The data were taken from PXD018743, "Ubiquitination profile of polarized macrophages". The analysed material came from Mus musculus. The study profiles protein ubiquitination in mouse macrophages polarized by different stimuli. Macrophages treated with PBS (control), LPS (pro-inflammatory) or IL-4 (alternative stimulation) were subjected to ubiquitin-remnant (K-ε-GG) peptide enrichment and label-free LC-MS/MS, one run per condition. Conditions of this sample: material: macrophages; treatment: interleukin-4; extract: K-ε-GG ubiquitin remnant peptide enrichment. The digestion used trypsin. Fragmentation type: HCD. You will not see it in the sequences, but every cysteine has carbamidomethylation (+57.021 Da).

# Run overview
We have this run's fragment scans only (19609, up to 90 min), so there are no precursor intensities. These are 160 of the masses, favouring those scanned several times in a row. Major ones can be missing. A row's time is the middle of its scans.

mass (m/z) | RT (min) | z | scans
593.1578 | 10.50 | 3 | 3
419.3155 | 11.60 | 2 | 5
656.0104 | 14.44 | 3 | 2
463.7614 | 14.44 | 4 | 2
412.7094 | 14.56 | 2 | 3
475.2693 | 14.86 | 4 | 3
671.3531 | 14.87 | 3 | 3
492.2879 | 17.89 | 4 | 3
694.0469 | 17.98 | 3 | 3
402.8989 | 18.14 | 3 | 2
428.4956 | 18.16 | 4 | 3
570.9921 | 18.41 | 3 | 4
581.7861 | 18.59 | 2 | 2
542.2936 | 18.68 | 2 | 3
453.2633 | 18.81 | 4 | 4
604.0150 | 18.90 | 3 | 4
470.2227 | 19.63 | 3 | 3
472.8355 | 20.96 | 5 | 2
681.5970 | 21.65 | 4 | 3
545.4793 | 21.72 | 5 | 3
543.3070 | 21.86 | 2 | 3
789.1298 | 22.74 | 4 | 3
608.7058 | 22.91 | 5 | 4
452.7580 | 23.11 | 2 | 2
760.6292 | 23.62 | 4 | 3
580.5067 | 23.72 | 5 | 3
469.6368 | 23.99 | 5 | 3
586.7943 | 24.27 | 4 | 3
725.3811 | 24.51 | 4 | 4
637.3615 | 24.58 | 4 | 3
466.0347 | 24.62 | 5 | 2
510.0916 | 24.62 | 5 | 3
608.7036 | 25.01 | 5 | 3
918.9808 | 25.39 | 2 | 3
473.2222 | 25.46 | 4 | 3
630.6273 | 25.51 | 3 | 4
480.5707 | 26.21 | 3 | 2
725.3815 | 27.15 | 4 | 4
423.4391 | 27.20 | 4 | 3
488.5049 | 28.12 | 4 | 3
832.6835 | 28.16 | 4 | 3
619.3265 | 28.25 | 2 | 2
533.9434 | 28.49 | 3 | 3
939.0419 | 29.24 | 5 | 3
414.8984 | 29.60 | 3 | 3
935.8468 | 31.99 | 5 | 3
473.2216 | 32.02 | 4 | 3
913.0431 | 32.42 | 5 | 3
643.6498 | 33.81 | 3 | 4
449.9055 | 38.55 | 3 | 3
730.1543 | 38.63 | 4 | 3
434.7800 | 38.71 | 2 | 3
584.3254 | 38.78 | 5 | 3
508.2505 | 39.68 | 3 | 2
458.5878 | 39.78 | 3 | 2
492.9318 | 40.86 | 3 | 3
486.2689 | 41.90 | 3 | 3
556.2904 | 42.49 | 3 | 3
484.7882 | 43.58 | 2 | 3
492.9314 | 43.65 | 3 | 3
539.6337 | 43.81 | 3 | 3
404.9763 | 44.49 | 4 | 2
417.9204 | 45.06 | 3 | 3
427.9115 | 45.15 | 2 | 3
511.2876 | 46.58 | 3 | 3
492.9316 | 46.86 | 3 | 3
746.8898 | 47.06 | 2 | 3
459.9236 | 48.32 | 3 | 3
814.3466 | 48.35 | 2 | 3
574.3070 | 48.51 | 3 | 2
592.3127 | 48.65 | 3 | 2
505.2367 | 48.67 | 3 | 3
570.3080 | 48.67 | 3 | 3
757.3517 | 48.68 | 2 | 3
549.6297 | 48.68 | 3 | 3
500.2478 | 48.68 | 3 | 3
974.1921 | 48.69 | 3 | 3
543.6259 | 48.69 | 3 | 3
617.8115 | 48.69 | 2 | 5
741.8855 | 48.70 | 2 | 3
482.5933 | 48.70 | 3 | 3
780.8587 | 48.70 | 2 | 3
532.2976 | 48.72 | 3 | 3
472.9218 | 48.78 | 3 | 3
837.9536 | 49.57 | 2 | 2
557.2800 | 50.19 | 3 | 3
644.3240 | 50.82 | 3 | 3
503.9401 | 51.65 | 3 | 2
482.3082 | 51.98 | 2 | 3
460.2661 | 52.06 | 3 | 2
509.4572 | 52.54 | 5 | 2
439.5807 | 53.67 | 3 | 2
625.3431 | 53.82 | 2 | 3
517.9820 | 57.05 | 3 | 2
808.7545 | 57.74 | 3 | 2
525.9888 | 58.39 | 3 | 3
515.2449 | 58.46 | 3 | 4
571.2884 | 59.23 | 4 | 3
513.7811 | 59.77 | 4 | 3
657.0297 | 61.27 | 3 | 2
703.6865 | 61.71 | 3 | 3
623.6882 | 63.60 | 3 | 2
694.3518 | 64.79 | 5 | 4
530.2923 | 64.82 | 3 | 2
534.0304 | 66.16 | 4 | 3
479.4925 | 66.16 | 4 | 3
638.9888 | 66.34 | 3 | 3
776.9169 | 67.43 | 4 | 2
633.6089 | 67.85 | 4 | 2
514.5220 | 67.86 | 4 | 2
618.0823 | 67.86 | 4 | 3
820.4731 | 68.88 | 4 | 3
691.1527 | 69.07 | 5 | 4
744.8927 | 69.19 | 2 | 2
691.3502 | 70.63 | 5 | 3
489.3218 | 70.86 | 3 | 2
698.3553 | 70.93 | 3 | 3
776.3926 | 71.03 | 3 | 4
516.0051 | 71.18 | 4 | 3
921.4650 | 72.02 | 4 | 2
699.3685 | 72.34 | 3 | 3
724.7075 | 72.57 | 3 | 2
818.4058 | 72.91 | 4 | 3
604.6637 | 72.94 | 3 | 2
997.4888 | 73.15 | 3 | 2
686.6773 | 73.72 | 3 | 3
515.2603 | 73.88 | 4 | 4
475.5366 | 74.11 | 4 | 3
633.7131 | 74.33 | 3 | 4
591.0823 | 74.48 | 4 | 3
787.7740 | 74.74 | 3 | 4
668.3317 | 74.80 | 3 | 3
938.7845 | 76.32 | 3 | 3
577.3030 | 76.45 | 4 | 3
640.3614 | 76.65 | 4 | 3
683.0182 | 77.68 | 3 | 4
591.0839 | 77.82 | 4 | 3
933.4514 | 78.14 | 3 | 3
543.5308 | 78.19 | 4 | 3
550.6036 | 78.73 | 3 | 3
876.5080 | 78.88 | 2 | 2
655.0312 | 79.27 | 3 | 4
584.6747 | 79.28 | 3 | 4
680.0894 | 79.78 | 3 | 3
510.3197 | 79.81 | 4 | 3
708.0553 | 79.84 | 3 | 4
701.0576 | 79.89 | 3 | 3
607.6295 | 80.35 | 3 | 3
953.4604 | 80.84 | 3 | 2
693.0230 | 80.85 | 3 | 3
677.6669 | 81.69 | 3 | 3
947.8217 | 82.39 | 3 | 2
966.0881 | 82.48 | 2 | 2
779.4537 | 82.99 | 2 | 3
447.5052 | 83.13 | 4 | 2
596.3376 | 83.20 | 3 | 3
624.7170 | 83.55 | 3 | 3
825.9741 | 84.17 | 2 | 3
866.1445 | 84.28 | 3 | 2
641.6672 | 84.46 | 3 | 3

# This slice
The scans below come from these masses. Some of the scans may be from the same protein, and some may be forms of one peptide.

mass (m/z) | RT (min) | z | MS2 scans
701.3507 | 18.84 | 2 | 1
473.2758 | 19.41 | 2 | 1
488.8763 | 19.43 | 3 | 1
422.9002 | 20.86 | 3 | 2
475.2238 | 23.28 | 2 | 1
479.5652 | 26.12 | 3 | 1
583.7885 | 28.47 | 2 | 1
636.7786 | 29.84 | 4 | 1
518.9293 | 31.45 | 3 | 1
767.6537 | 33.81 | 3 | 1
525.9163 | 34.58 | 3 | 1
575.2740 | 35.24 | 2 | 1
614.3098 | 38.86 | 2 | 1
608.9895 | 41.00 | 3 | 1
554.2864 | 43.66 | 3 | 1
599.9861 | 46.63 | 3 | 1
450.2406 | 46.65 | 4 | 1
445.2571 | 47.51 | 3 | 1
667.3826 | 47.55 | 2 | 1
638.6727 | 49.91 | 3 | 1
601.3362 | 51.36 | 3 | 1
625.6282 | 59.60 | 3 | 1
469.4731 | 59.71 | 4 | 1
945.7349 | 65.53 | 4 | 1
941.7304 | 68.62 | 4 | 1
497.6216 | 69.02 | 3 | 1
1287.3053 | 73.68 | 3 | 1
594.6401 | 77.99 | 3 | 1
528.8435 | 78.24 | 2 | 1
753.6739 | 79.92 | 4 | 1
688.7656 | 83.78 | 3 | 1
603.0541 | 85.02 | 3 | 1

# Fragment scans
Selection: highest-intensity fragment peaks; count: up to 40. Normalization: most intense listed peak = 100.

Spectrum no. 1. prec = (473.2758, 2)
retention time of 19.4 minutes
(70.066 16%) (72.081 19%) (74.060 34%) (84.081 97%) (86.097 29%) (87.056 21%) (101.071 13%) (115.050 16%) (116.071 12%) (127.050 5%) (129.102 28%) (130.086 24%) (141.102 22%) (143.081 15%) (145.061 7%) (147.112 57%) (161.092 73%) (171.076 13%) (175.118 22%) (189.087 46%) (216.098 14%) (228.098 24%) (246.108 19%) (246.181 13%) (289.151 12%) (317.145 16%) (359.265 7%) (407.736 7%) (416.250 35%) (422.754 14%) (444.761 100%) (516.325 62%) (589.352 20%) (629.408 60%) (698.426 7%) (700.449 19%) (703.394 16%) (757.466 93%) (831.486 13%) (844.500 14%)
Putative peptide: TSGALVK[+114.0429]R (prob. 0.99)
From: Protein PML (Pml, Q60953)
Fragment matches: 175.12 is y1 | 516.33 is y3 | 629.41 is y4 | 700.45 is y5 | 757.47 is y6 | 844.50 is y7 | 422.75 is y7^2 | 189.09 is b2 | 246.11 is b3 | 317.15 is b4 | 171.08 is b2-18 | 228.10 is b3-18 | 74.06 is a1 | 161.09 is a2 | 289.15 is a4 | 127.05 is internal SG-18 | 145.06 is internal SG | 216.10 is internal SGA | 72.08 is Imm-V | 86.10 is Imm-L/I

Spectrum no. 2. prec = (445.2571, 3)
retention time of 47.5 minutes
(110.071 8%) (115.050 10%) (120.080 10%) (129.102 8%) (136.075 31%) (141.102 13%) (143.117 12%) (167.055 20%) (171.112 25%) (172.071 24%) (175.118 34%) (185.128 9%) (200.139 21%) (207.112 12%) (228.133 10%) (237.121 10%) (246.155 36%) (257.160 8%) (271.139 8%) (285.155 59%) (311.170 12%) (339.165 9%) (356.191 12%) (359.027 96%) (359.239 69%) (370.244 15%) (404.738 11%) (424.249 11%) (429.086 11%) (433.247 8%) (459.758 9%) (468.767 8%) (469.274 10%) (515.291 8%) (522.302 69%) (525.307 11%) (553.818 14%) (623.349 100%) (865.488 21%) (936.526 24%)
Putative peptide: LGNLAK[+114.0429]TYLAR (prob. 0.99)
From: Protein PML (Pml, Q60953)
Fragment matches: 175.12 is y1 | 246.16 is y2 | 359.24 is y3 | 522.30 is y4 | 623.35 is y5 | 865.49 is y6 | 433.25 is y6^2 | 936.53 is y7 | 468.77 is y7^2 | 525.31 is y8^2 | 171.11 is b2 | 285.16 is b3 | 469.27 is b5 | 459.76 is y7-18^2 | 143.12 is a2 | 257.16 is a3 | 172.07 is internal GN | 185.13 is internal LA | 200.14 is internal NL-28 | 228.13 is internal NL | 356.19 is internal GNLA | 136.08 is Imm-Y

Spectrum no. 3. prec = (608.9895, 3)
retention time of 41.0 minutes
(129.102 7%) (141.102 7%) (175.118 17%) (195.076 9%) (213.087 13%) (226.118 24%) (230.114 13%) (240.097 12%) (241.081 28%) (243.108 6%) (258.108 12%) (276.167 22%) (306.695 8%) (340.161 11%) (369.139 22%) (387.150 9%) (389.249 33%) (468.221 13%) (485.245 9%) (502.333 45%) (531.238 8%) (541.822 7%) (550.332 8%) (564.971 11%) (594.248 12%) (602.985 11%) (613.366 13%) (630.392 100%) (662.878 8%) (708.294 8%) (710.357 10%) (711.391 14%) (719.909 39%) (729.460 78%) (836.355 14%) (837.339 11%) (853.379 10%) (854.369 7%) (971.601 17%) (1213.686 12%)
Putative peptide: QEEPQNQK[+114.0429]VQLLTR (prob. 0.99)
From: Protein PML (Pml, Q60953)
Fragment matches: 175.12 is y1 | 276.17 is y2 | 389.25 is y3 | 502.33 is y4 | 630.39 is y5 | 729.46 is y6 | 971.60 is y7 | 550.33 is y8^2 | 719.91 is y11^2 | 258.11 is b2 | 387.15 is b3 | 854.37 is b7 | 613.37 is y5-17 | 306.70 is y5-18^2 | 541.82 is y8-17^2 | 711.39 is y11-17^2 | 240.10 is b2-18 | 241.08 is b2-17 | 369.14 is b3-18 | 594.25 is b5-18 | 708.29 is b6-18 | 836.36 is b7-18 | 837.34 is b7-17 | 230.11 is a2 | 602.99 is prec-18^3 | 226.12 is internal PQ | 243.11 is internal QN | 340.16 is internal PQN | 468.22 is internal PQNQ | 485.25 is internal NQK[+114.0429] | 710.36 is internal PQNQK[+114.0429]

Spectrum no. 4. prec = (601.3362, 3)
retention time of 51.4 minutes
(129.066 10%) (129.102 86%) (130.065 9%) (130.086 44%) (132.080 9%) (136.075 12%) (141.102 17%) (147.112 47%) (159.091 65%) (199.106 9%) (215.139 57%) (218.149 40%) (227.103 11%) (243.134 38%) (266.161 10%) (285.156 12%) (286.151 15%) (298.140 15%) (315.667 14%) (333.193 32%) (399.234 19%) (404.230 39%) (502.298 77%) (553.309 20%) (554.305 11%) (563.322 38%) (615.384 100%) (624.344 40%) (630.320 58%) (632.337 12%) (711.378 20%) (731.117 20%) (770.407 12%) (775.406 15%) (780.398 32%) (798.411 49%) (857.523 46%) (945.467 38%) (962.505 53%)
Putative peptide: ERIPGASSFK[+114.0429]LGNLAK (prob. 0.99)
From: Protein PML (Pml, Q60953)
Fragment matches: 147.11 is y1 | 218.15 is y2 | 502.30 is y5 | 615.38 is y6 | 857.52 is y7 | 286.15 is b2 | 399.23 is b3 | 553.31 is b5 | 624.34 is b6 | 711.38 is b7 | 798.41 is b8 | 945.47 is b9 | 129.10 is y1-18 | 130.09 is y1-17 | 780.40 is b8-18 | 129.07 is internal GA | 285.16 is internal LGN

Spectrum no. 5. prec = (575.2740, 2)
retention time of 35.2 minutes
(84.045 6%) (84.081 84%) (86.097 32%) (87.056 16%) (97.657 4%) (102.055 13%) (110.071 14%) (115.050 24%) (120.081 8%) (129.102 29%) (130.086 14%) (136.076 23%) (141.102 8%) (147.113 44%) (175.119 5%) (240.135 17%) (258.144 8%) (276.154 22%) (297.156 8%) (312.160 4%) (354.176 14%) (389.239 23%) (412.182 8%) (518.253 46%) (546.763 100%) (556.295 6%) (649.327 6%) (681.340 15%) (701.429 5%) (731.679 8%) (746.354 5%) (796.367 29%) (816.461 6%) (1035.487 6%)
Putative peptide: [-17.0265]-QK[+114.0429]DYELEK (prob. 0.99)
From: Nuclear factor erythroid 2-related factor 2 (Nfe2l2, Q60795)
Fragment matches: 147.11 is y1 | 276.15 is y2 | 389.24 is y3 | 681.34 is y5 | 796.37 is y6 | 354.18 is b2 | 129.10 is y1-18 | 130.09 is y1-17 | 258.14 is y2-18 | 84.05 is a1 | 84.08 is Imm-K-17 | 86.10 is Imm-L/I | 102.06 is Imm-E | 136.08 is Imm-Y

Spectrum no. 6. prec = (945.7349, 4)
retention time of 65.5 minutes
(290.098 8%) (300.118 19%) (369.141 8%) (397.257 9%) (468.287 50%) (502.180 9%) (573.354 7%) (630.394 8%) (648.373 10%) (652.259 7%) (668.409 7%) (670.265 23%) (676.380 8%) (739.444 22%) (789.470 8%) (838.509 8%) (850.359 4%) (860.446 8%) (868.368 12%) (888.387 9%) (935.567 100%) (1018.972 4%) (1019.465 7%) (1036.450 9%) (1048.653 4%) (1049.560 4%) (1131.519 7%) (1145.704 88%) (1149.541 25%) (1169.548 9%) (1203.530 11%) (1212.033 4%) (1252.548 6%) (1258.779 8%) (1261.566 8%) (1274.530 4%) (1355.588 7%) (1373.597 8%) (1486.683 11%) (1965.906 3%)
Putative peptide: SDSPDPAPTPALPM[+15.9949]SK[+114.0429]QDAPSDSVLPIPVATAVHLK (prob. 0.90)
From: Cytokine-inducible SH2-containing protein (Cish, Q62225)
Fragment matches: 397.26 is y3 | 668.41 is y6 | 739.44 is y7 | 838.51 is y8 | 935.57 is y9 | 468.29 is y9^2 | 1048.65 is y10 | 1145.70 is y11 | 573.35 is y11^2 | 1258.78 is y12 | 290.10 is b3 | 502.18 is b5 | 670.27 is b7 | 868.37 is b9 | 1036.45 is b11 | 1149.54 is b12 | 1965.91 is b18 | 1018.97 is b19^2 | 1212.03 is b23^2 | 1261.57 is b24^2 | 369.14 is b4-18 | 652.26 is b7-18 | 850.36 is b9-18 | 1131.52 is b12-18 | 1203.53 is b23-17^2 | 1252.55 is b24-18^2 | 300.12 is internal DSP | 1019.47 is b19^2 M+1

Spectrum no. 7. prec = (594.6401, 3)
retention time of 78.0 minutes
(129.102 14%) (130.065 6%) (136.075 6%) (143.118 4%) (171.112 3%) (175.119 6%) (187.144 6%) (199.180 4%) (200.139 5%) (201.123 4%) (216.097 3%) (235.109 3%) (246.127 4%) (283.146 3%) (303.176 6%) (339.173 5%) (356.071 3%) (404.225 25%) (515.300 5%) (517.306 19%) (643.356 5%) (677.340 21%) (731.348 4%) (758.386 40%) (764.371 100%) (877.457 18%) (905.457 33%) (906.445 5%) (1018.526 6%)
Putative peptide: KLCLQDFISCITQR (prob. 0.99)
From: Protein PML (Pml, Q60953)
Fragment matches: 175.12 is y1 | 303.18 is y2 | 404.23 is y3 | 517.31 is y4 | 677.34 is y5 | 339.17 is y5^2 | 764.37 is y6 | 877.46 is y7 | 515.30 is b4 | 643.36 is b5 | 758.39 is b6 | 905.46 is b7 | 1018.53 is b8 | 201.12 is internal IS

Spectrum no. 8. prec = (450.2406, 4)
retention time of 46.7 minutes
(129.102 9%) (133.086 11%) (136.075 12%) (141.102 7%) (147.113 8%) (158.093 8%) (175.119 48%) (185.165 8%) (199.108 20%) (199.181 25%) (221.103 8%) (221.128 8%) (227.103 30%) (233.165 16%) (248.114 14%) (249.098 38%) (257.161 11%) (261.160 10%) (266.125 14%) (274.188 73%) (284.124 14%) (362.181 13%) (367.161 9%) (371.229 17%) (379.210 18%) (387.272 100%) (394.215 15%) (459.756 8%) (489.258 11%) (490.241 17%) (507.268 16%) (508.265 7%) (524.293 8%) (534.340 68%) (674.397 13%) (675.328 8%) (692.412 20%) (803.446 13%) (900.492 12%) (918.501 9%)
Putative peptide: QHLQK[+114.0429]MPEGTFLVR (prob. 0.99)
From: Cytokine-inducible SH2-containing protein (Cish, Q62225)
Fragment matches: 175.12 is y1 | 274.19 is y2 | 387.27 is y3 | 534.34 is y4 | 692.41 is y6 | 918.50 is y8 | 459.76 is y8^2 | 266.13 is b2 | 379.21 is b3 | 507.27 is b4 | 489.26 is b7^2 | 158.09 is y1-17 | 257.16 is y2-17 | 674.40 is y6-18 | 803.45 is y7-18 | 900.49 is y8-18 | 248.11 is b2-18 | 249.10 is b2-17 | 362.18 is b3-17 | 490.24 is b4-17 | 199.11 is internal PE-28 | 227.10 is internal PE | 233.17 is internal FL-28 | 261.16 is internal FL | 284.12 is internal PEG

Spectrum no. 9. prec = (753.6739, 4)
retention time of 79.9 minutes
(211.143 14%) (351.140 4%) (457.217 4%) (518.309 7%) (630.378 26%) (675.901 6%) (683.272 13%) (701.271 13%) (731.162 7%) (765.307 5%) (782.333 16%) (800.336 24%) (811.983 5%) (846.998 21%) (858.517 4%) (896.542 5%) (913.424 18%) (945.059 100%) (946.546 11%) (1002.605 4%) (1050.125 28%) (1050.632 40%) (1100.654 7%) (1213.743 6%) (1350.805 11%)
Putative peptide: QDAPSDSVLPIPVATAVHLK[+114.0429]LVQPFVR (prob. 0.90)
From: Cytokine-inducible SH2-containing protein (Cish, Q62225)
Fragment matches: 518.31 is y4 | 858.52 is y7 | 1100.65 is y8 | 1213.74 is y9 | 1350.81 is y10 | 675.90 is y10^2 | 847.00 is y14^2 | 896.54 is y15^2 | 945.06 is y16^2 | 630.38 is y16^3 | 1050.13 is y18^2 | 701.27 is b7 | 800.34 is b8 | 913.42 is b9 | 683.27 is b7-18 | 782.33 is b8-18 | 211.14 is internal LP | 1050.63 is y18^2 M+1

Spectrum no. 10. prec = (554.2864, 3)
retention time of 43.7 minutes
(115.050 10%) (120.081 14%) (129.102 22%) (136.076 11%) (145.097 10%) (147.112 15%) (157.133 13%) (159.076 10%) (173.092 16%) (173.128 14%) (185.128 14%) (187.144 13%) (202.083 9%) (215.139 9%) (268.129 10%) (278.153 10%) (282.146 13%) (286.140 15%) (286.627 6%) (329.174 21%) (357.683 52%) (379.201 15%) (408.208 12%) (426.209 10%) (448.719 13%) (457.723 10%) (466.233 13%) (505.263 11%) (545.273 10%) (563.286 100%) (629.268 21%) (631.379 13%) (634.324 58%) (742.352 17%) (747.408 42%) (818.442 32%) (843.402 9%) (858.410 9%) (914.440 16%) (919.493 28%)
Putative peptide: no reliable match

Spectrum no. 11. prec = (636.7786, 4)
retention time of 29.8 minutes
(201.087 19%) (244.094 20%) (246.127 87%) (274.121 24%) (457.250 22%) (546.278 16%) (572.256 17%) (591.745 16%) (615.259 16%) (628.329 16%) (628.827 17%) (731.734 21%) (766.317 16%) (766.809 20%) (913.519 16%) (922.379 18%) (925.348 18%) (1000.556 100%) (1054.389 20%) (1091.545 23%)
Putative peptide: GGK[+114.0429]QASGPSQDSFKEECECTAR selected as M+1 (prob. 0.60)
From: Thiosulfate sulfurtransferase/rhodanese-like domain-containing protein 2 (Tstd2, Q3U269), if the peptide is right
Fragment matches: 925.35 is y7 | 1054.39 is y8 | 591.75 is y9^2 | 922.38 is y15^2 | 615.26 is y15^3

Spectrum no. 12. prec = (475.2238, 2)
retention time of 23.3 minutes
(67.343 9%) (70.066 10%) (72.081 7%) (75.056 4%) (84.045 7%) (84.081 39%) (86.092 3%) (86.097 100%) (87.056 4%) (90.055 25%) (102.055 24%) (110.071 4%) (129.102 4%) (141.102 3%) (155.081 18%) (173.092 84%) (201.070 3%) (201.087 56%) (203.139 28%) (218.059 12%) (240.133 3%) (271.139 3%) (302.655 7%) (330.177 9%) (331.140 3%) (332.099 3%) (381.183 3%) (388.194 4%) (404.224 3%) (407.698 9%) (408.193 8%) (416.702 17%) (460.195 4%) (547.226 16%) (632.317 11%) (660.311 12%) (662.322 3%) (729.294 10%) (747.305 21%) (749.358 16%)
Putative peptide: AESK[+114.0429]GCLA (prob. 0.98)
From: Protein PML (Pml, Q60953)
Fragment matches: 90.06 is y1 | 203.14 is y2 | 662.32 is y5 | 749.36 is y6 | 201.09 is b2 | 747.31 is b6 | 729.29 is b6-18 | 173.09 is a2 | 218.06 is internal GC | 330.18 is internal SK[+114.0429] | 460.20 is internal K[+114.0429]GC | 547.23 is internal SK[+114.0429]GC | 84.05 is Imm-E-18 | 86.10 is Imm-L/I | 102.06 is Imm-E

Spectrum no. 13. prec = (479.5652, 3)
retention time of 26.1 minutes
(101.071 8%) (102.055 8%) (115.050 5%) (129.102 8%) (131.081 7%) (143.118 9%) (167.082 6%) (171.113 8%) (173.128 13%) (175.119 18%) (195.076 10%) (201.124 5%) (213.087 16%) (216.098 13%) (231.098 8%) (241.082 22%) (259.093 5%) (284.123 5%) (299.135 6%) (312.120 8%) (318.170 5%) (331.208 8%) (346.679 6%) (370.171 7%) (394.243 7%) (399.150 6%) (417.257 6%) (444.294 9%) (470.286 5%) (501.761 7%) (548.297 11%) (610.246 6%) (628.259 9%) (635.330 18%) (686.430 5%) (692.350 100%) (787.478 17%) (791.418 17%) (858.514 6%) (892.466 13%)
Putative peptide: EEASQTVGSMK[+114.0429]R (prob. 0.99)
From: Protein PML (Pml, Q60953)
Fragment matches: 175.12 is y1 | 417.26 is y2 | 548.30 is y3 | 635.33 is y4 | 318.17 is y4^2 | 692.35 is y5 | 346.68 is y5^2 | 791.42 is y6 | 892.47 is y7 | 259.09 is b2 | 501.76 is y8-18^2 | 241.08 is b2-18 | 312.12 is b3-18 | 399.15 is b4-18 | 628.26 is b6-18 | 102.06 is a1 | 231.10 is a2 | 173.13 is internal TV-28 | 201.12 is internal TV | 216.10 is internal SQ | 101.07 is Imm-Q

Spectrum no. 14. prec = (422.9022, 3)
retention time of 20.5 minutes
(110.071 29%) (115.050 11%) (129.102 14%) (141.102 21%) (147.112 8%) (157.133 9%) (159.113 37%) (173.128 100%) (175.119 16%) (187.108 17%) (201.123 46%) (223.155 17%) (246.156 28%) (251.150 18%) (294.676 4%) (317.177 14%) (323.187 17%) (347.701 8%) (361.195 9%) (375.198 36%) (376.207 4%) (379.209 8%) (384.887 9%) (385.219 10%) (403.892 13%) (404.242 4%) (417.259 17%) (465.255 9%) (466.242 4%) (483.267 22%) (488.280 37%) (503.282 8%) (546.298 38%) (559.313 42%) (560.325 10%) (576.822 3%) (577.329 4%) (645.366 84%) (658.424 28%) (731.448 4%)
Putative peptide: HIQSK[+114.0429]AIEAR (prob. 0.99)
From: Spectrin alpha chain, non-erythrocytic 1 (Sptan1, P16546)
Fragment matches: 175.12 is y1 | 246.16 is y2 | 375.20 is y3 | 488.28 is y4 | 559.31 is y5 | 251.15 is b2 | 379.21 is b3 | 466.24 is b4 | 361.20 is b3-18 | 223.16 is a2 | 110.07 is Imm-H

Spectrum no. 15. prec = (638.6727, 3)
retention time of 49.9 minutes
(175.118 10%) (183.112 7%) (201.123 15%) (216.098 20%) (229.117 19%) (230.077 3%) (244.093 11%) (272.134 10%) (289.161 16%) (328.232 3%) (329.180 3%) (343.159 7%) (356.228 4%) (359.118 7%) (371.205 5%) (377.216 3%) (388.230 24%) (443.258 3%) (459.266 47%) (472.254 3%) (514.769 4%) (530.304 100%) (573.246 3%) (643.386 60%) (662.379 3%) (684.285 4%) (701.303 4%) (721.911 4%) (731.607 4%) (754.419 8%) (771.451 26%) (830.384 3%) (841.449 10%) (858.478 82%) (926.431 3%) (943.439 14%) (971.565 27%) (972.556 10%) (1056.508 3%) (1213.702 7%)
Putative peptide: IDNETQK[+114.0429]ISQLAAVNR (prob. 0.99)
From: Protein PML (Pml, Q60953)
Fragment matches: 175.12 is y1 | 289.16 is y2 | 388.23 is y3 | 459.27 is y4 | 530.30 is y5 | 643.39 is y6 | 771.45 is y7 | 858.48 is y8 | 971.57 is y9 | 1213.70 is y10 | 721.91 is y12^2 | 229.12 is b2 | 343.16 is b3 | 573.25 is b5 | 701.30 is b6 | 943.44 is b7 | 272.13 is y2-17 | 371.21 is y3-17 | 754.42 is y7-17 | 841.45 is y8-17 | 662.38 is y11-18^2 | 684.29 is b6-17 | 926.43 is b7-17 | 201.12 is a2 | 216.10 is internal SQ | 230.08 is internal DN | 244.09 is internal NE | 328.23 is internal K[+114.0429]I-28 | 329.18 is internal ISQ | 356.23 is internal K[+114.0429]I | 359.12 is internal DNE | 443.26 is internal K[+114.0429]IS

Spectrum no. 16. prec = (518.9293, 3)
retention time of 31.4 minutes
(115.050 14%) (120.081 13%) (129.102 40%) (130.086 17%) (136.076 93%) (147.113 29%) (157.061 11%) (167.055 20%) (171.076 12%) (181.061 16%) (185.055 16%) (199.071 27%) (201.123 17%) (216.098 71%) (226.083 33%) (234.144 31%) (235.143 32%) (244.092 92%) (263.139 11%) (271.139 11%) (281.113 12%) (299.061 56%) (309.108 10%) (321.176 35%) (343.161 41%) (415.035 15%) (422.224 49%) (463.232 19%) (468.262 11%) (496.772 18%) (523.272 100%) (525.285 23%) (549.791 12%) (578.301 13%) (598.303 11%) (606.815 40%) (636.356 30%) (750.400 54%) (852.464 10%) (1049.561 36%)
Putative peptide: NEVYGK[+114.0429]NLTTSSK (prob. 0.99)
From: Nonsense-mediated mRNA decay factor SMG7 (Smg7, Q5RJH6)
Fragment matches: 147.11 is y1 | 234.14 is y2 | 321.18 is y3 | 422.22 is y4 | 523.27 is y5 | 636.36 is y6 | 750.40 is y7 | 496.77 is y8^2 | 1049.56 is y9 | 525.29 is y9^2 | 606.82 is y10^2 | 244.09 is b2 | 343.16 is b3 | 129.10 is y1-18 | 130.09 is y1-17 | 598.30 is y10-17^2 | 226.08 is b2-18 | 216.10 is a2 | 235.14 is internal VY-28 | 263.14 is internal VY | 463.23 is internal YGK[+114.0429] | 136.08 is Imm-Y

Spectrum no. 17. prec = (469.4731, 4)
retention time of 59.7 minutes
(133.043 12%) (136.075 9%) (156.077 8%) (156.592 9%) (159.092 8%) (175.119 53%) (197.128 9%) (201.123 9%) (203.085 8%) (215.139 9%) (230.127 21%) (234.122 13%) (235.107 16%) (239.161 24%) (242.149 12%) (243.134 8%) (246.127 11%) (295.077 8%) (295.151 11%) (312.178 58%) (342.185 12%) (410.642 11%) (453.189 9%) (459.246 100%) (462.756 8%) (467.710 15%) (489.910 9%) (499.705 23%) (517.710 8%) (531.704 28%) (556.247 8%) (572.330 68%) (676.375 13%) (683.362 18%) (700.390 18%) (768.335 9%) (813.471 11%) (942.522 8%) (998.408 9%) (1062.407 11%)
Putative peptide: M[+15.9949]M[+15.9949]LDHCLELQLFHR (prob. 0.99)
From: Spectrin alpha chain, non-erythrocytic 1 (Sptan1, P16546)
Fragment matches: 175.12 is y1 | 312.18 is y2 | 156.59 is y2^2 | 459.25 is y3 | 230.13 is y3^2 | 572.33 is y4 | 700.39 is y5 | 813.47 is y6 | 942.52 is y7 | 489.91 is y11^3 | 295.08 is b2 | 410.64 is b6^2 | 1062.41 is b8 | 531.70 is b8^2 | 295.15 is y2-17 | 683.36 is y5-17 | 342.19 is y5-17^2 | 462.76 is y7-18^2 | 998.41 is b8-64 | 215.14 is internal LE-28 | 242.15 is internal LQ | 243.13 is internal LE | 133.04 is Imm-C(cam)

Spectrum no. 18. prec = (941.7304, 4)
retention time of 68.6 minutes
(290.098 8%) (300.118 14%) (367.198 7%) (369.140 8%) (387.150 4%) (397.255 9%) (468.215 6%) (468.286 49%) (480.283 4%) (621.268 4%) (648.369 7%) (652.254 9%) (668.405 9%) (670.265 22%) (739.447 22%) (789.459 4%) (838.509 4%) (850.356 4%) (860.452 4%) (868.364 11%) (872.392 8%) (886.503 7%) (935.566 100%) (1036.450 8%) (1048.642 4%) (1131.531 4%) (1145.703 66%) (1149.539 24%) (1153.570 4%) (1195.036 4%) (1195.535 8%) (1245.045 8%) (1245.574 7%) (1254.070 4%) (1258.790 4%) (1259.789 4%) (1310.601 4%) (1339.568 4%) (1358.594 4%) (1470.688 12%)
Relative to scan 6, this peptide measures about 16.02 Da lighter. The peaks in common include scan 6's y6, y7, y8, y9, y9^2, y10, y11 and y12.
Putative peptide: SDSPDPAPTPALPMSK[+114.0429]QDAPSDSVLPIPVATAVHLK (prob. 0.90)
From: Cytokine-inducible SH2-containing protein (Cish, Q62225)
Fragment matches: 397.26 is y3 | 668.41 is y6 | 739.45 is y7 | 838.51 is y8 | 935.57 is y9 | 468.29 is y9^2 | 1048.64 is y10 | 1145.70 is y11 | 1258.79 is y12 | 290.10 is b3 | 387.15 is b4 | 670.27 is b7 | 868.36 is b9 | 1036.45 is b11 | 1149.54 is b12 | 369.14 is b4-18 | 652.25 is b7-18 | 850.36 is b9-18 | 1131.53 is b12-18 | 1195.04 is b23-18^2 | 1195.54 is b23-17^2 | 1245.05 is b24-17^2 | 300.12 is internal DSP | 367.20 is internal PAPT | 480.28 is internal PTPAL | 1259.79 is y12 M+1

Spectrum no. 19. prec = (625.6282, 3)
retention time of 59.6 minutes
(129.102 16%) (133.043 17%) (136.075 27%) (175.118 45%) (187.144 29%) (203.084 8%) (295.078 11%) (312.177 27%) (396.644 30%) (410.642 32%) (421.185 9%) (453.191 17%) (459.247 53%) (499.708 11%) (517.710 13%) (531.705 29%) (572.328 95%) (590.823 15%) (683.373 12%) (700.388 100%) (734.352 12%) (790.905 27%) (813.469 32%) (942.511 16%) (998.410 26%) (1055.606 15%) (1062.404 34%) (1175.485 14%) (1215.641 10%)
The same neutral mass as scan 17, in a different charge state and at about the same time. Shared peaks include scan 17's b8^2, y1, y2, y3, y4, y5, y6 and y7.
Putative peptide: M[+15.9949]M[+15.9949]LDHCLELQLFHR (prob. 0.99)
From: Spectrin alpha chain, non-erythrocytic 1 (Sptan1, P16546)
Fragment matches: 175.12 is y1 | 312.18 is y2 | 459.25 is y3 | 572.33 is y4 | 700.39 is y5 | 813.47 is y6 | 942.51 is y7 | 1055.61 is y8 | 1215.64 is y9 | 734.35 is y11^2 | 790.91 is y12^2 | 295.08 is b2 | 410.64 is b6^2 | 1062.40 is b8 | 531.71 is b8^2 | 1175.49 is b9 | 998.41 is b8-64 | 133.04 is Imm-C(cam)

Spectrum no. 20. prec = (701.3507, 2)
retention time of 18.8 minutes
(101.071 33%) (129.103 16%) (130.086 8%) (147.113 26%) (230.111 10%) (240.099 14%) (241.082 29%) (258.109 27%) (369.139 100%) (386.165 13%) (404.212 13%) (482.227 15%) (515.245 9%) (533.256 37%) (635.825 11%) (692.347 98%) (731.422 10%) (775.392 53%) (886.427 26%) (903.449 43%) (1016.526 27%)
Putative peptide: QEQLQK[+114.0429]EQEK (prob. 0.99)
From: Nuclear factor erythroid 2-related factor 2 (Nfe2l2, Q60795)
Fragment matches: 147.11 is y1 | 404.21 is y3 | 533.26 is y4 | 775.39 is y5 | 903.45 is y6 | 1016.53 is y7 | 258.11 is b2 | 386.17 is b3 | 129.10 is y1-18 | 130.09 is y1-17 | 515.25 is y4-18 | 886.43 is y6-17 | 240.10 is b2-18 | 241.08 is b2-17 | 369.14 is b3-17 | 482.23 is b4-17 | 101.07 is a1 | 230.11 is a2 | 692.35 is prec-18^2

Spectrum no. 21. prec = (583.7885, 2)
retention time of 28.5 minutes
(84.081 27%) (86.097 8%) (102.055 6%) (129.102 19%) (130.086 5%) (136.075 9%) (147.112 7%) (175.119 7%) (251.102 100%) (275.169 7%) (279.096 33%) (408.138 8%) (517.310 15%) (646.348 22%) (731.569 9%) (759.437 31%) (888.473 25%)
Putative peptide: DYELEK[+114.0429]QK (prob. 0.99)
From: Nuclear factor erythroid 2-related factor 2 (Nfe2l2, Q60795)
Fragment matches: 147.11 is y1 | 275.17 is y2 | 517.31 is y3 | 646.35 is y4 | 759.44 is y5 | 888.47 is y6 | 279.10 is b2 | 408.14 is b3 | 129.10 is y1-18 | 130.09 is y1-17 | 251.10 is a2 | 84.08 is Imm-K-17 | 86.10 is Imm-L/I | 102.06 is Imm-E | 136.08 is Imm-Y

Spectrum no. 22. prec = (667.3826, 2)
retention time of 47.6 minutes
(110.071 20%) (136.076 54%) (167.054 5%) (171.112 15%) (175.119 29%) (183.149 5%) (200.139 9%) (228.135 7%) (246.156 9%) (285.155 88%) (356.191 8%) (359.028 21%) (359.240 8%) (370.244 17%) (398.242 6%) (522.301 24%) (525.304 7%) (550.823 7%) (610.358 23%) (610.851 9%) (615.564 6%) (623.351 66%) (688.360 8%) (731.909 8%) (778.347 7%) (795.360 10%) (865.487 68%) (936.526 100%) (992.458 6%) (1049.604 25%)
The same neutral mass as scan 2, at another charge and at about the same time. The peaks in common include that scan's y1, y2, y3, y4, y5, y6, y7 and y8^2.
Putative peptide: LGNLAK[+114.0429]TYLAR (prob. 0.99)
From: Protein PML (Pml, Q60953)
Fragment matches: 175.12 is y1 | 246.16 is y2 | 359.24 is y3 | 522.30 is y4 | 623.35 is y5 | 865.49 is y6 | 936.53 is y7 | 1049.60 is y8 | 525.30 is y8^2 | 171.11 is b2 | 285.16 is b3 | 398.24 is b4 | 370.24 is a4 | 200.14 is internal NL-28 | 228.14 is internal NL | 356.19 is internal GNLA | 136.08 is Imm-Y

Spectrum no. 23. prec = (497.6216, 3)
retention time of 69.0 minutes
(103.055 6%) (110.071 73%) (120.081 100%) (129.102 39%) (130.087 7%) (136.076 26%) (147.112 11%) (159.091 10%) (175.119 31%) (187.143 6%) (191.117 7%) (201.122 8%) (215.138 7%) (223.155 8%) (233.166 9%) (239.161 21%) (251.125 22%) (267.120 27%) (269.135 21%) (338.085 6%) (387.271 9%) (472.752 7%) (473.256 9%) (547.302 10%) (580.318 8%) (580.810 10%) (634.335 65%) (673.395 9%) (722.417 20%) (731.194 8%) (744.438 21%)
Putative peptide: VK[+114.0429]ALFAISCLVR (prob. 0.99)
From: Hsp70-binding protein 1 (Hspbp1, Q99P31)
Fragment matches: 175.12 is y1 | 387.27 is y3 | 547.30 is y4 | 634.34 is y5 | 673.40 is b5 | 744.44 is b6 | 120.08 is Imm-F

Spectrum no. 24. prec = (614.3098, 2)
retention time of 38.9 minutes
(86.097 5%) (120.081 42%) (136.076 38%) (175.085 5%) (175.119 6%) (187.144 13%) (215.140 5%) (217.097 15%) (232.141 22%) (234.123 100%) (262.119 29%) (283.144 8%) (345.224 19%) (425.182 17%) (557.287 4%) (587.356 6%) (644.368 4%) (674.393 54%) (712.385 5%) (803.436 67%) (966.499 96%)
Putative peptide: NFYESK[+114.0429]IGR (prob. 0.99)
From: Thiosulfate sulfurtransferase/rhodanese-like domain-containing protein 2 (Tstd2, Q3U269)
Fragment matches: 175.12 is y1 | 232.14 is y2 | 345.22 is y3 | 587.36 is y4 | 674.39 is y5 | 803.44 is y6 | 966.50 is y7 | 557.29 is y8^2 | 262.12 is b2 | 425.18 is b3 | 234.12 is a2 | 86.10 is Imm-L/I | 120.08 is Imm-F | 136.08 is Imm-Y

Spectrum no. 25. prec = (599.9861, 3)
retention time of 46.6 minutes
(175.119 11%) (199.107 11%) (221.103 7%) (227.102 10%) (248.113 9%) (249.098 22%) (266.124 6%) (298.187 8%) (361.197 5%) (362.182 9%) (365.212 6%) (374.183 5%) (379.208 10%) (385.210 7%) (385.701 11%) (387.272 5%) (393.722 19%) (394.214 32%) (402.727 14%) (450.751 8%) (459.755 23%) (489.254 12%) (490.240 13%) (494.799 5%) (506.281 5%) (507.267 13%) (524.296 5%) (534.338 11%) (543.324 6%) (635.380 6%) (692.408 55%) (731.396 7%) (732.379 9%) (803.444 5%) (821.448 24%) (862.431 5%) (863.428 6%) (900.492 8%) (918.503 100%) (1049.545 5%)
The same neutral mass as scan 8, in a different charge state and at about the same time. Shared peaks include that scan's b4, b7^2, y1, y3, y4, y6, y8 and y8^2.
Putative peptide: QHLQK[+114.0429]MPEGTFLVR (prob. 0.99)
From: Cytokine-inducible SH2-containing protein (Cish, Q62225)
Fragment matches: 175.12 is y1 | 387.27 is y3 | 534.34 is y4 | 635.38 is y5 | 692.41 is y6 | 821.45 is y7 | 918.50 is y8 | 459.76 is y8^2 | 1049.55 is y9 | 266.12 is b2 | 379.21 is b3 | 507.27 is b4 | 489.25 is b7^2 | 803.44 is y7-18 | 900.49 is y8-18 | 450.75 is y8-18^2 | 248.11 is b2-18 | 249.10 is b2-17 | 361.20 is b3-18 | 362.18 is b3-17 | 490.24 is b4-17 | 731.40 is b5-18 | 732.38 is b5-17 | 862.43 is b6-18 | 199.11 is internal PE-28 | 227.10 is internal PE | 374.18 is internal K[+114.0429]M

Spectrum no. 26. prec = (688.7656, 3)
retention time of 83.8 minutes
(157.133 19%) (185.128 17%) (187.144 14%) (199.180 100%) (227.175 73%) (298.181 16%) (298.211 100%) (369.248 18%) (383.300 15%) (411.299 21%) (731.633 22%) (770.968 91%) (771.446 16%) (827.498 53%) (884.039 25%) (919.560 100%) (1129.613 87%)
Putative peptide: LLALLALVKPEVWTLKEK (prob. 0.90)
From: Proteasome activator complex subunit 2 (Psme2, P97372)
Fragment matches: 1129.61 is y9 | 827.50 is y14^2 | 884.04 is y15^2 | 919.56 is y16^2 | 227.18 is b2 | 298.21 is b3 | 411.30 is b4 | 199.18 is a2 | 383.30 is a4 | 157.13 is internal LA-28 | 185.13 is internal LA | 369.25 is internal ALLA

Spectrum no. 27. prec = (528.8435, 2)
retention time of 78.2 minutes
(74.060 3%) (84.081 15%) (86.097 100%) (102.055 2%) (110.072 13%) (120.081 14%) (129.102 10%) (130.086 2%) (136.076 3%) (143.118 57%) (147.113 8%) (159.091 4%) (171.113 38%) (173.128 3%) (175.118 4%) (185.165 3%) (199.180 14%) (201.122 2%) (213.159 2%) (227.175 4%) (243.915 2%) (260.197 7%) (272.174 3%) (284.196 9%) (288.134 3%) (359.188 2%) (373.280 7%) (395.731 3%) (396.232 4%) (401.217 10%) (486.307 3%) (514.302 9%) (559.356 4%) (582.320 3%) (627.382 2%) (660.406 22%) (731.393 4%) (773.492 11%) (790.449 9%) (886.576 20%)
Putative peptide: AVLITWIIK (prob. 0.99)
From: Cell surface glycoprotein CD200 receptor 1 (Cd200r1, Q9ES57) (or a close relative)
Fragment matches: 147.11 is y1 | 260.20 is y2 | 373.28 is y3 | 559.36 is y4 | 660.41 is y5 | 773.49 is y6 | 886.58 is y7 | 171.11 is b2 | 284.20 is b3 | 129.10 is y1-18 | 130.09 is y1-17 | 143.12 is a2 | 185.17 is internal VL-28 | 199.18 is internal LI-28 | 213.16 is internal VL | 227.18 is internal LI | 288.13 is internal TW | 401.22 is internal ITW | 514.30 is internal LITW | 74.06 is Imm-T | 84.08 is Imm-K-17 | 86.10 is Imm-L/I | 159.09 is Imm-W

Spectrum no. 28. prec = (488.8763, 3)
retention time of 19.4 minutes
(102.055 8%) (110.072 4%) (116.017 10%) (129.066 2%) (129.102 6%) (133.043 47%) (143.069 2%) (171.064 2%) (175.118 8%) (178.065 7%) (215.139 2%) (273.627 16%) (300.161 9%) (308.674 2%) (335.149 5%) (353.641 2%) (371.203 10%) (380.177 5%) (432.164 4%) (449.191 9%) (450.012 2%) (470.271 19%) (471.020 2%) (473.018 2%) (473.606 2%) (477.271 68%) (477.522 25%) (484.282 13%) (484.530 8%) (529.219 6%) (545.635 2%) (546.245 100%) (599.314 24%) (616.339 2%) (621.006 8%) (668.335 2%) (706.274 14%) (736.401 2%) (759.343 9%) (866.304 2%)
Putative peptide: K[+114.0429]GAVECCPNCR (prob. 0.99)
From: DnaJ homolog subfamily A member 1 (Dnaja1, P63037)
Fragment matches: 175.12 is y1 | 335.15 is y2 | 449.19 is y3 | 546.25 is y4 | 273.63 is y4^2 | 706.27 is y5 | 353.64 is y5^2 | 866.30 is y6 | 371.20 is b3 | 470.27 is b4 | 599.31 is b5 | 759.34 is b6 | 380.18 is b6^2 | 432.16 is y3-17 | 529.22 is y4-17 | 129.07 is internal GA | 102.06 is Imm-E | 133.04 is Imm-C(cam)

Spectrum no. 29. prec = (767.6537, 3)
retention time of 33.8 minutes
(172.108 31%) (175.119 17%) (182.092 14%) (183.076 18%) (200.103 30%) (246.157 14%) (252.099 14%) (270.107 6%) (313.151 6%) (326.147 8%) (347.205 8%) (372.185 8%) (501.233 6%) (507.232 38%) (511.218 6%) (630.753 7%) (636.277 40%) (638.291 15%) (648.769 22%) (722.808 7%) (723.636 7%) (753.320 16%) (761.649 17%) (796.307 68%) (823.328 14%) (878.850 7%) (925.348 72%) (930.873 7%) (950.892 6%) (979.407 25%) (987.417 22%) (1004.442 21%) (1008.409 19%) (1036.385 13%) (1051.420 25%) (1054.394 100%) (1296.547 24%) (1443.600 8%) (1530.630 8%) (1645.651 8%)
Putative peptide: QASGPSQDSFK[+114.0429]EECECTAR (prob. 0.99)
From: Thiosulfate sulfurtransferase/rhodanese-like domain-containing protein 2 (Tstd2, Q3U269)
Fragment matches: 175.12 is y1 | 246.16 is y2 | 347.21 is y3 | 507.23 is y4 | 636.28 is y5 | 796.31 is y6 | 925.35 is y7 | 1054.39 is y8 | 1296.55 is y9 | 648.77 is y9^2 | 1443.60 is y10 | 1530.63 is y11 | 1645.65 is y12 | 823.33 is y12^2 | 930.87 is y14^2 | 979.41 is y15^2 | 1051.42 is y17^2 | 200.10 is b2 | 753.32 is b13^2 | 1036.39 is y8-18 | 878.85 is y13-17^2 | 182.09 is b2-18 | 183.08 is b2-17 | 270.11 is b3-17 | 326.15 is b4-18 | 511.22 is b6-17 | 638.29 is b7-18 | 987.42 is b10-18 | 172.11 is a2 | 761.65 is prec-18^3 | 313.15 is internal PSQ | 372.19 is internal K[+114.0429]E | 501.23 is internal K[+114.0429]EE

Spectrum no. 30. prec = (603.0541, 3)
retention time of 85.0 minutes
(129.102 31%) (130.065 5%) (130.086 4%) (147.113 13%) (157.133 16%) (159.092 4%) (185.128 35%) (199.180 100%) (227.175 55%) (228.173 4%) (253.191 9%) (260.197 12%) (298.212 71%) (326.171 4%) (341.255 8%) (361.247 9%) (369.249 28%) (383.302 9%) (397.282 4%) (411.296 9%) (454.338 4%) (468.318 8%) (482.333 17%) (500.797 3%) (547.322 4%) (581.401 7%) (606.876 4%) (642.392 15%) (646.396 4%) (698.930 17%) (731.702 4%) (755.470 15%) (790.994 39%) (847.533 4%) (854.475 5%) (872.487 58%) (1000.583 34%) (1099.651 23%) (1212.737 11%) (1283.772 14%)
Relative to scan 26, this peptide measures about 257.13 Da lighter. Recurring here: that scan's b2, b3 and b4. Moved by the same mass, divided by the ion's charge: that scan's y9 to 872.49 (y7 here), y14^2 to 698.93 (y12^2 here), y15^2 to 755.47 (y13^2 here), y16^2 to 790.99 (y14^2 here).
Putative peptide: LLALLALVKPEVWTLK (prob. 0.99)
From: Proteasome activator complex subunit 2 (Psme2, P97372)
Fragment matches: 147.11 is y1 | 260.20 is y2 | 361.25 is y3 | 547.32 is y4 | 646.40 is y5 | 872.49 is y7 | 1000.58 is y8 | 500.80 is y8^2 | 1099.65 is y9 | 1212.74 is y10 | 606.88 is y10^2 | 1283.77 is y11 | 642.39 is y11^2 | 698.93 is y12^2 | 755.47 is y13^2 | 790.99 is y14^2 | 847.53 is y15^2 | 227.18 is b2 | 298.21 is b3 | 411.30 is b4 | 129.10 is y1-18 | 130.09 is y1-17 | 854.48 is y7-18 | 199.18 is a2 | 383.30 is a4 | 157.13 is internal LA-28 | 185.13 is internal LA | 326.17 is internal PEV | 341.26 is internal LVK | 369.25 is internal ALLA | 397.28 is internal LALV | 159.09 is Imm-W

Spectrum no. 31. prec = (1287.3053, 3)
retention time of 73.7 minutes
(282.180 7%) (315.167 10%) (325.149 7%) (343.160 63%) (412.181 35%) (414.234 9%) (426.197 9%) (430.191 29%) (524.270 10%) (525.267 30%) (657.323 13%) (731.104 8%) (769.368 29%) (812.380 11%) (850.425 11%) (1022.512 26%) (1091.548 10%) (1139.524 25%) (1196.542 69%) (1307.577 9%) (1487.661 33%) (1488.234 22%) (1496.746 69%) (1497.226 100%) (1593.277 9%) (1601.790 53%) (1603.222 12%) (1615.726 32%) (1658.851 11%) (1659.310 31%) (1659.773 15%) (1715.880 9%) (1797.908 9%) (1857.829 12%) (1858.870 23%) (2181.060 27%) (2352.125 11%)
Putative peptide: NEVSLNPLPLATEEGNPLLK[+114.0429]QYQGPTGDSSATFEK selected as M+1 (prob. 0.90)
From: Neutral amino acid transporter B(0) (Slc1a5, P51912)
Fragment matches: 524.27 is y4 | 769.37 is y7 | 1139.52 is y11 | 1196.54 is y12 | 1487.66 is y14 | 1615.73 is y15 | 1857.83 is y16 | 2181.06 is y19 | 2352.13 is y21 | 1496.75 is y27^2 | 1601.79 is y29^2 | 1658.85 is y30^2 | 343.16 is b3 | 430.19 is b4 | 657.32 is b6 | 1488.23 is b27^2 | 1307.58 is y13-17 | 1593.28 is y29-17^2 | 325.15 is b3-18 | 412.18 is b4-18 | 525.27 is b5-18 | 850.43 is b8-17 | 1659.31 is b31-18^2 | 315.17 is a3 | 282.18 is internal PLA | 414.23 is internal VSLN

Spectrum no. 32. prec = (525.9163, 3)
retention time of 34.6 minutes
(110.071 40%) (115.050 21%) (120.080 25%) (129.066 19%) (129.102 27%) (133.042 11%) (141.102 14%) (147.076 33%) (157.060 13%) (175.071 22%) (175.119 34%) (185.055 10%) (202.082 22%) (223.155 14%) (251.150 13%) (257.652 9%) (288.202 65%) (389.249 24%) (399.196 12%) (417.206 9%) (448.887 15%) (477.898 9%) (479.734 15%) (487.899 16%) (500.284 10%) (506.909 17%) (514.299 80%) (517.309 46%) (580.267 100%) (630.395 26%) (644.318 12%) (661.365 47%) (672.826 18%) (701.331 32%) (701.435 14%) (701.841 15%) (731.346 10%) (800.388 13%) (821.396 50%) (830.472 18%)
Putative peptide: SSK[+114.0429]GGSHCFPELR (prob. 0.99)
From: Thiosulfate sulfurtransferase/rhodanese-like domain-containing protein 2 (Tstd2, Q3U269)
Fragment matches: 175.12 is y1 | 288.20 is y2 | 514.30 is y4 | 257.65 is y4^2 | 661.37 is y5 | 821.40 is y6 | 479.73 is y7^2 | 580.27 is y10^2 | 701.33 is y11^2 | 175.07 is b2 | 417.21 is b3 | 157.06 is b2-18 | 399.20 is b3-18 | 147.08 is a2 | 115.05 is internal GG | 202.08 is internal GGS | 110.07 is Imm-H | 120.08 is Imm-F | 133.04 is Imm-C(cam)

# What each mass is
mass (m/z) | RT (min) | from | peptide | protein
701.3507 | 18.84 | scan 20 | QEQLQK[+114.0429]EQEK | Nfe2l2
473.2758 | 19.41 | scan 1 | TSGALVK[+114.0429]R | Pml
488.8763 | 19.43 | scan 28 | K[+114.0429]GAVECCPNCR | Dnaja1
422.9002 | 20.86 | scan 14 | HIQSK[+114.0429]AIEAR | Sptan1
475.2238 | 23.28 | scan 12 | AESK[+114.0429]GCLA | Pml
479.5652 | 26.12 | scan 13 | EEASQTVGSMK[+114.0429]R | Pml
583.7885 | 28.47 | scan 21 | DYELEK[+114.0429]QK | Nfe2l2
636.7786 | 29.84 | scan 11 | GGK[+114.0429]QASGPSQDSFKEECECTAR selected as M+1 (uncertain) | Tstd2, if the peptide is right
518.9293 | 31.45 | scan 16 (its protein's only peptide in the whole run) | NEVYGK[+114.0429]NLTTSSK | Smg7 (rests on one peptide)
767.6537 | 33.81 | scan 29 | QASGPSQDSFK[+114.0429]EECECTAR | Tstd2
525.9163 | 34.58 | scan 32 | SSK[+114.0429]GGSHCFPELR | Tstd2
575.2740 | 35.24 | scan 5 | [-17.0265]-QK[+114.0429]DYELEK | Nfe2l2
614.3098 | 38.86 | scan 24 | NFYESK[+114.0429]IGR | Tstd2
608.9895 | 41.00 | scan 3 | QEEPQNQK[+114.0429]VQLLTR | Pml
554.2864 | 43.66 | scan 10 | not assigned | -
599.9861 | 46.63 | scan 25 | QHLQK[+114.0429]MPEGTFLVR | Cish
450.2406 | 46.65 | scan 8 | QHLQK[+114.0429]MPEGTFLVR | Cish
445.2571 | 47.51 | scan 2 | LGNLAK[+114.0429]TYLAR | Pml
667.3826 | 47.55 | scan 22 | LGNLAK[+114.0429]TYLAR | Pml
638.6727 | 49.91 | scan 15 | IDNETQK[+114.0429]ISQLAAVNR | Pml
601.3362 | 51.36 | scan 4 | ERIPGASSFK[+114.0429]LGNLAK | Pml
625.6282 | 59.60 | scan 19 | M[+15.9949]M[+15.9949]LDHCLELQLFHR | Sptan1
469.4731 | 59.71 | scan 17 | M[+15.9949]M[+15.9949]LDHCLELQLFHR | Sptan1
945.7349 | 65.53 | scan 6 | SDSPDPAPTPALPM[+15.9949]SK[+114.0429]QDAPSDSVLPIPVATAVHLK | Cish
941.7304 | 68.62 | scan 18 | SDSPDPAPTPALPMSK[+114.0429]QDAPSDSVLPIPVATAVHLK | Cish
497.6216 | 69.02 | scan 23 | VK[+114.0429]ALFAISCLVR | Hspbp1
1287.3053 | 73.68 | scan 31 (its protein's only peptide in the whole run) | NEVSLNPLPLATEEGNPLLK[+114.0429]QYQGPTGDSSATFEK selected as M+1 | Slc1a5 (rests on one peptide)
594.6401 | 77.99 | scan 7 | KLCLQDFISCITQR | Pml
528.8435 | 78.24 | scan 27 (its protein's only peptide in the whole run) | AVLITWIIK | Cd200r1 (or a close relative) (rests on one peptide)
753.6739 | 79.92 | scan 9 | QDAPSDSVLPIPVATAVHLK[+114.0429]LVQPFVR | Cish
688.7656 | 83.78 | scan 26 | LLALLALVKPEVWTLKEK | Psme2
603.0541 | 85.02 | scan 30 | LLALLALVKPEVWTLK | Psme2

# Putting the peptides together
- Scans 1, 2, 3, 4, 7, 12, 13, 15 and 22: 8 peptides of Protein PML (Pml, Q60953). These scans cover residues 332-339, 365-378, 384-397, 476-487, 627-642, 725-745 and 878-885 of its 885 residues.
- Scans 5, 20 and 21: 3 peptides of Nuclear factor erythroid 2-related factor 2 (Nfe2l2, Q60795). These scans cover residues 43-52 and 59-68 of its 597 residues.
- Scans 6, 8, 9, 18 and 25: 3 peptides of Cytokine-inducible SH2-containing protein (Cish, Q62225). These scans cover residues 94-107 and 173-215 of its 257 residues.
- Scans 14, 17 and 19: 2 peptides of Spectrin alpha chain, non-erythrocytic 1 (Sptan1, P16546). These scans cover residues 1439-1452 and 2048-2057 of its 2472 residues.
- Scans 24, 29 and 32: 3 peptides of Thiosulfate sulfurtransferase/rhodanese-like domain-containing protein 2 (Tstd2, Q3U269). These scans cover residues 243-255, 311-319 and 465-483 of its 495 residues. Scan 11 may belong here too.
- Scans 26 and 30: 2 peptides of Proteasome activator complex subunit 2 (Psme2, P97372). These scans cover residues 100-117 of its 239 residues.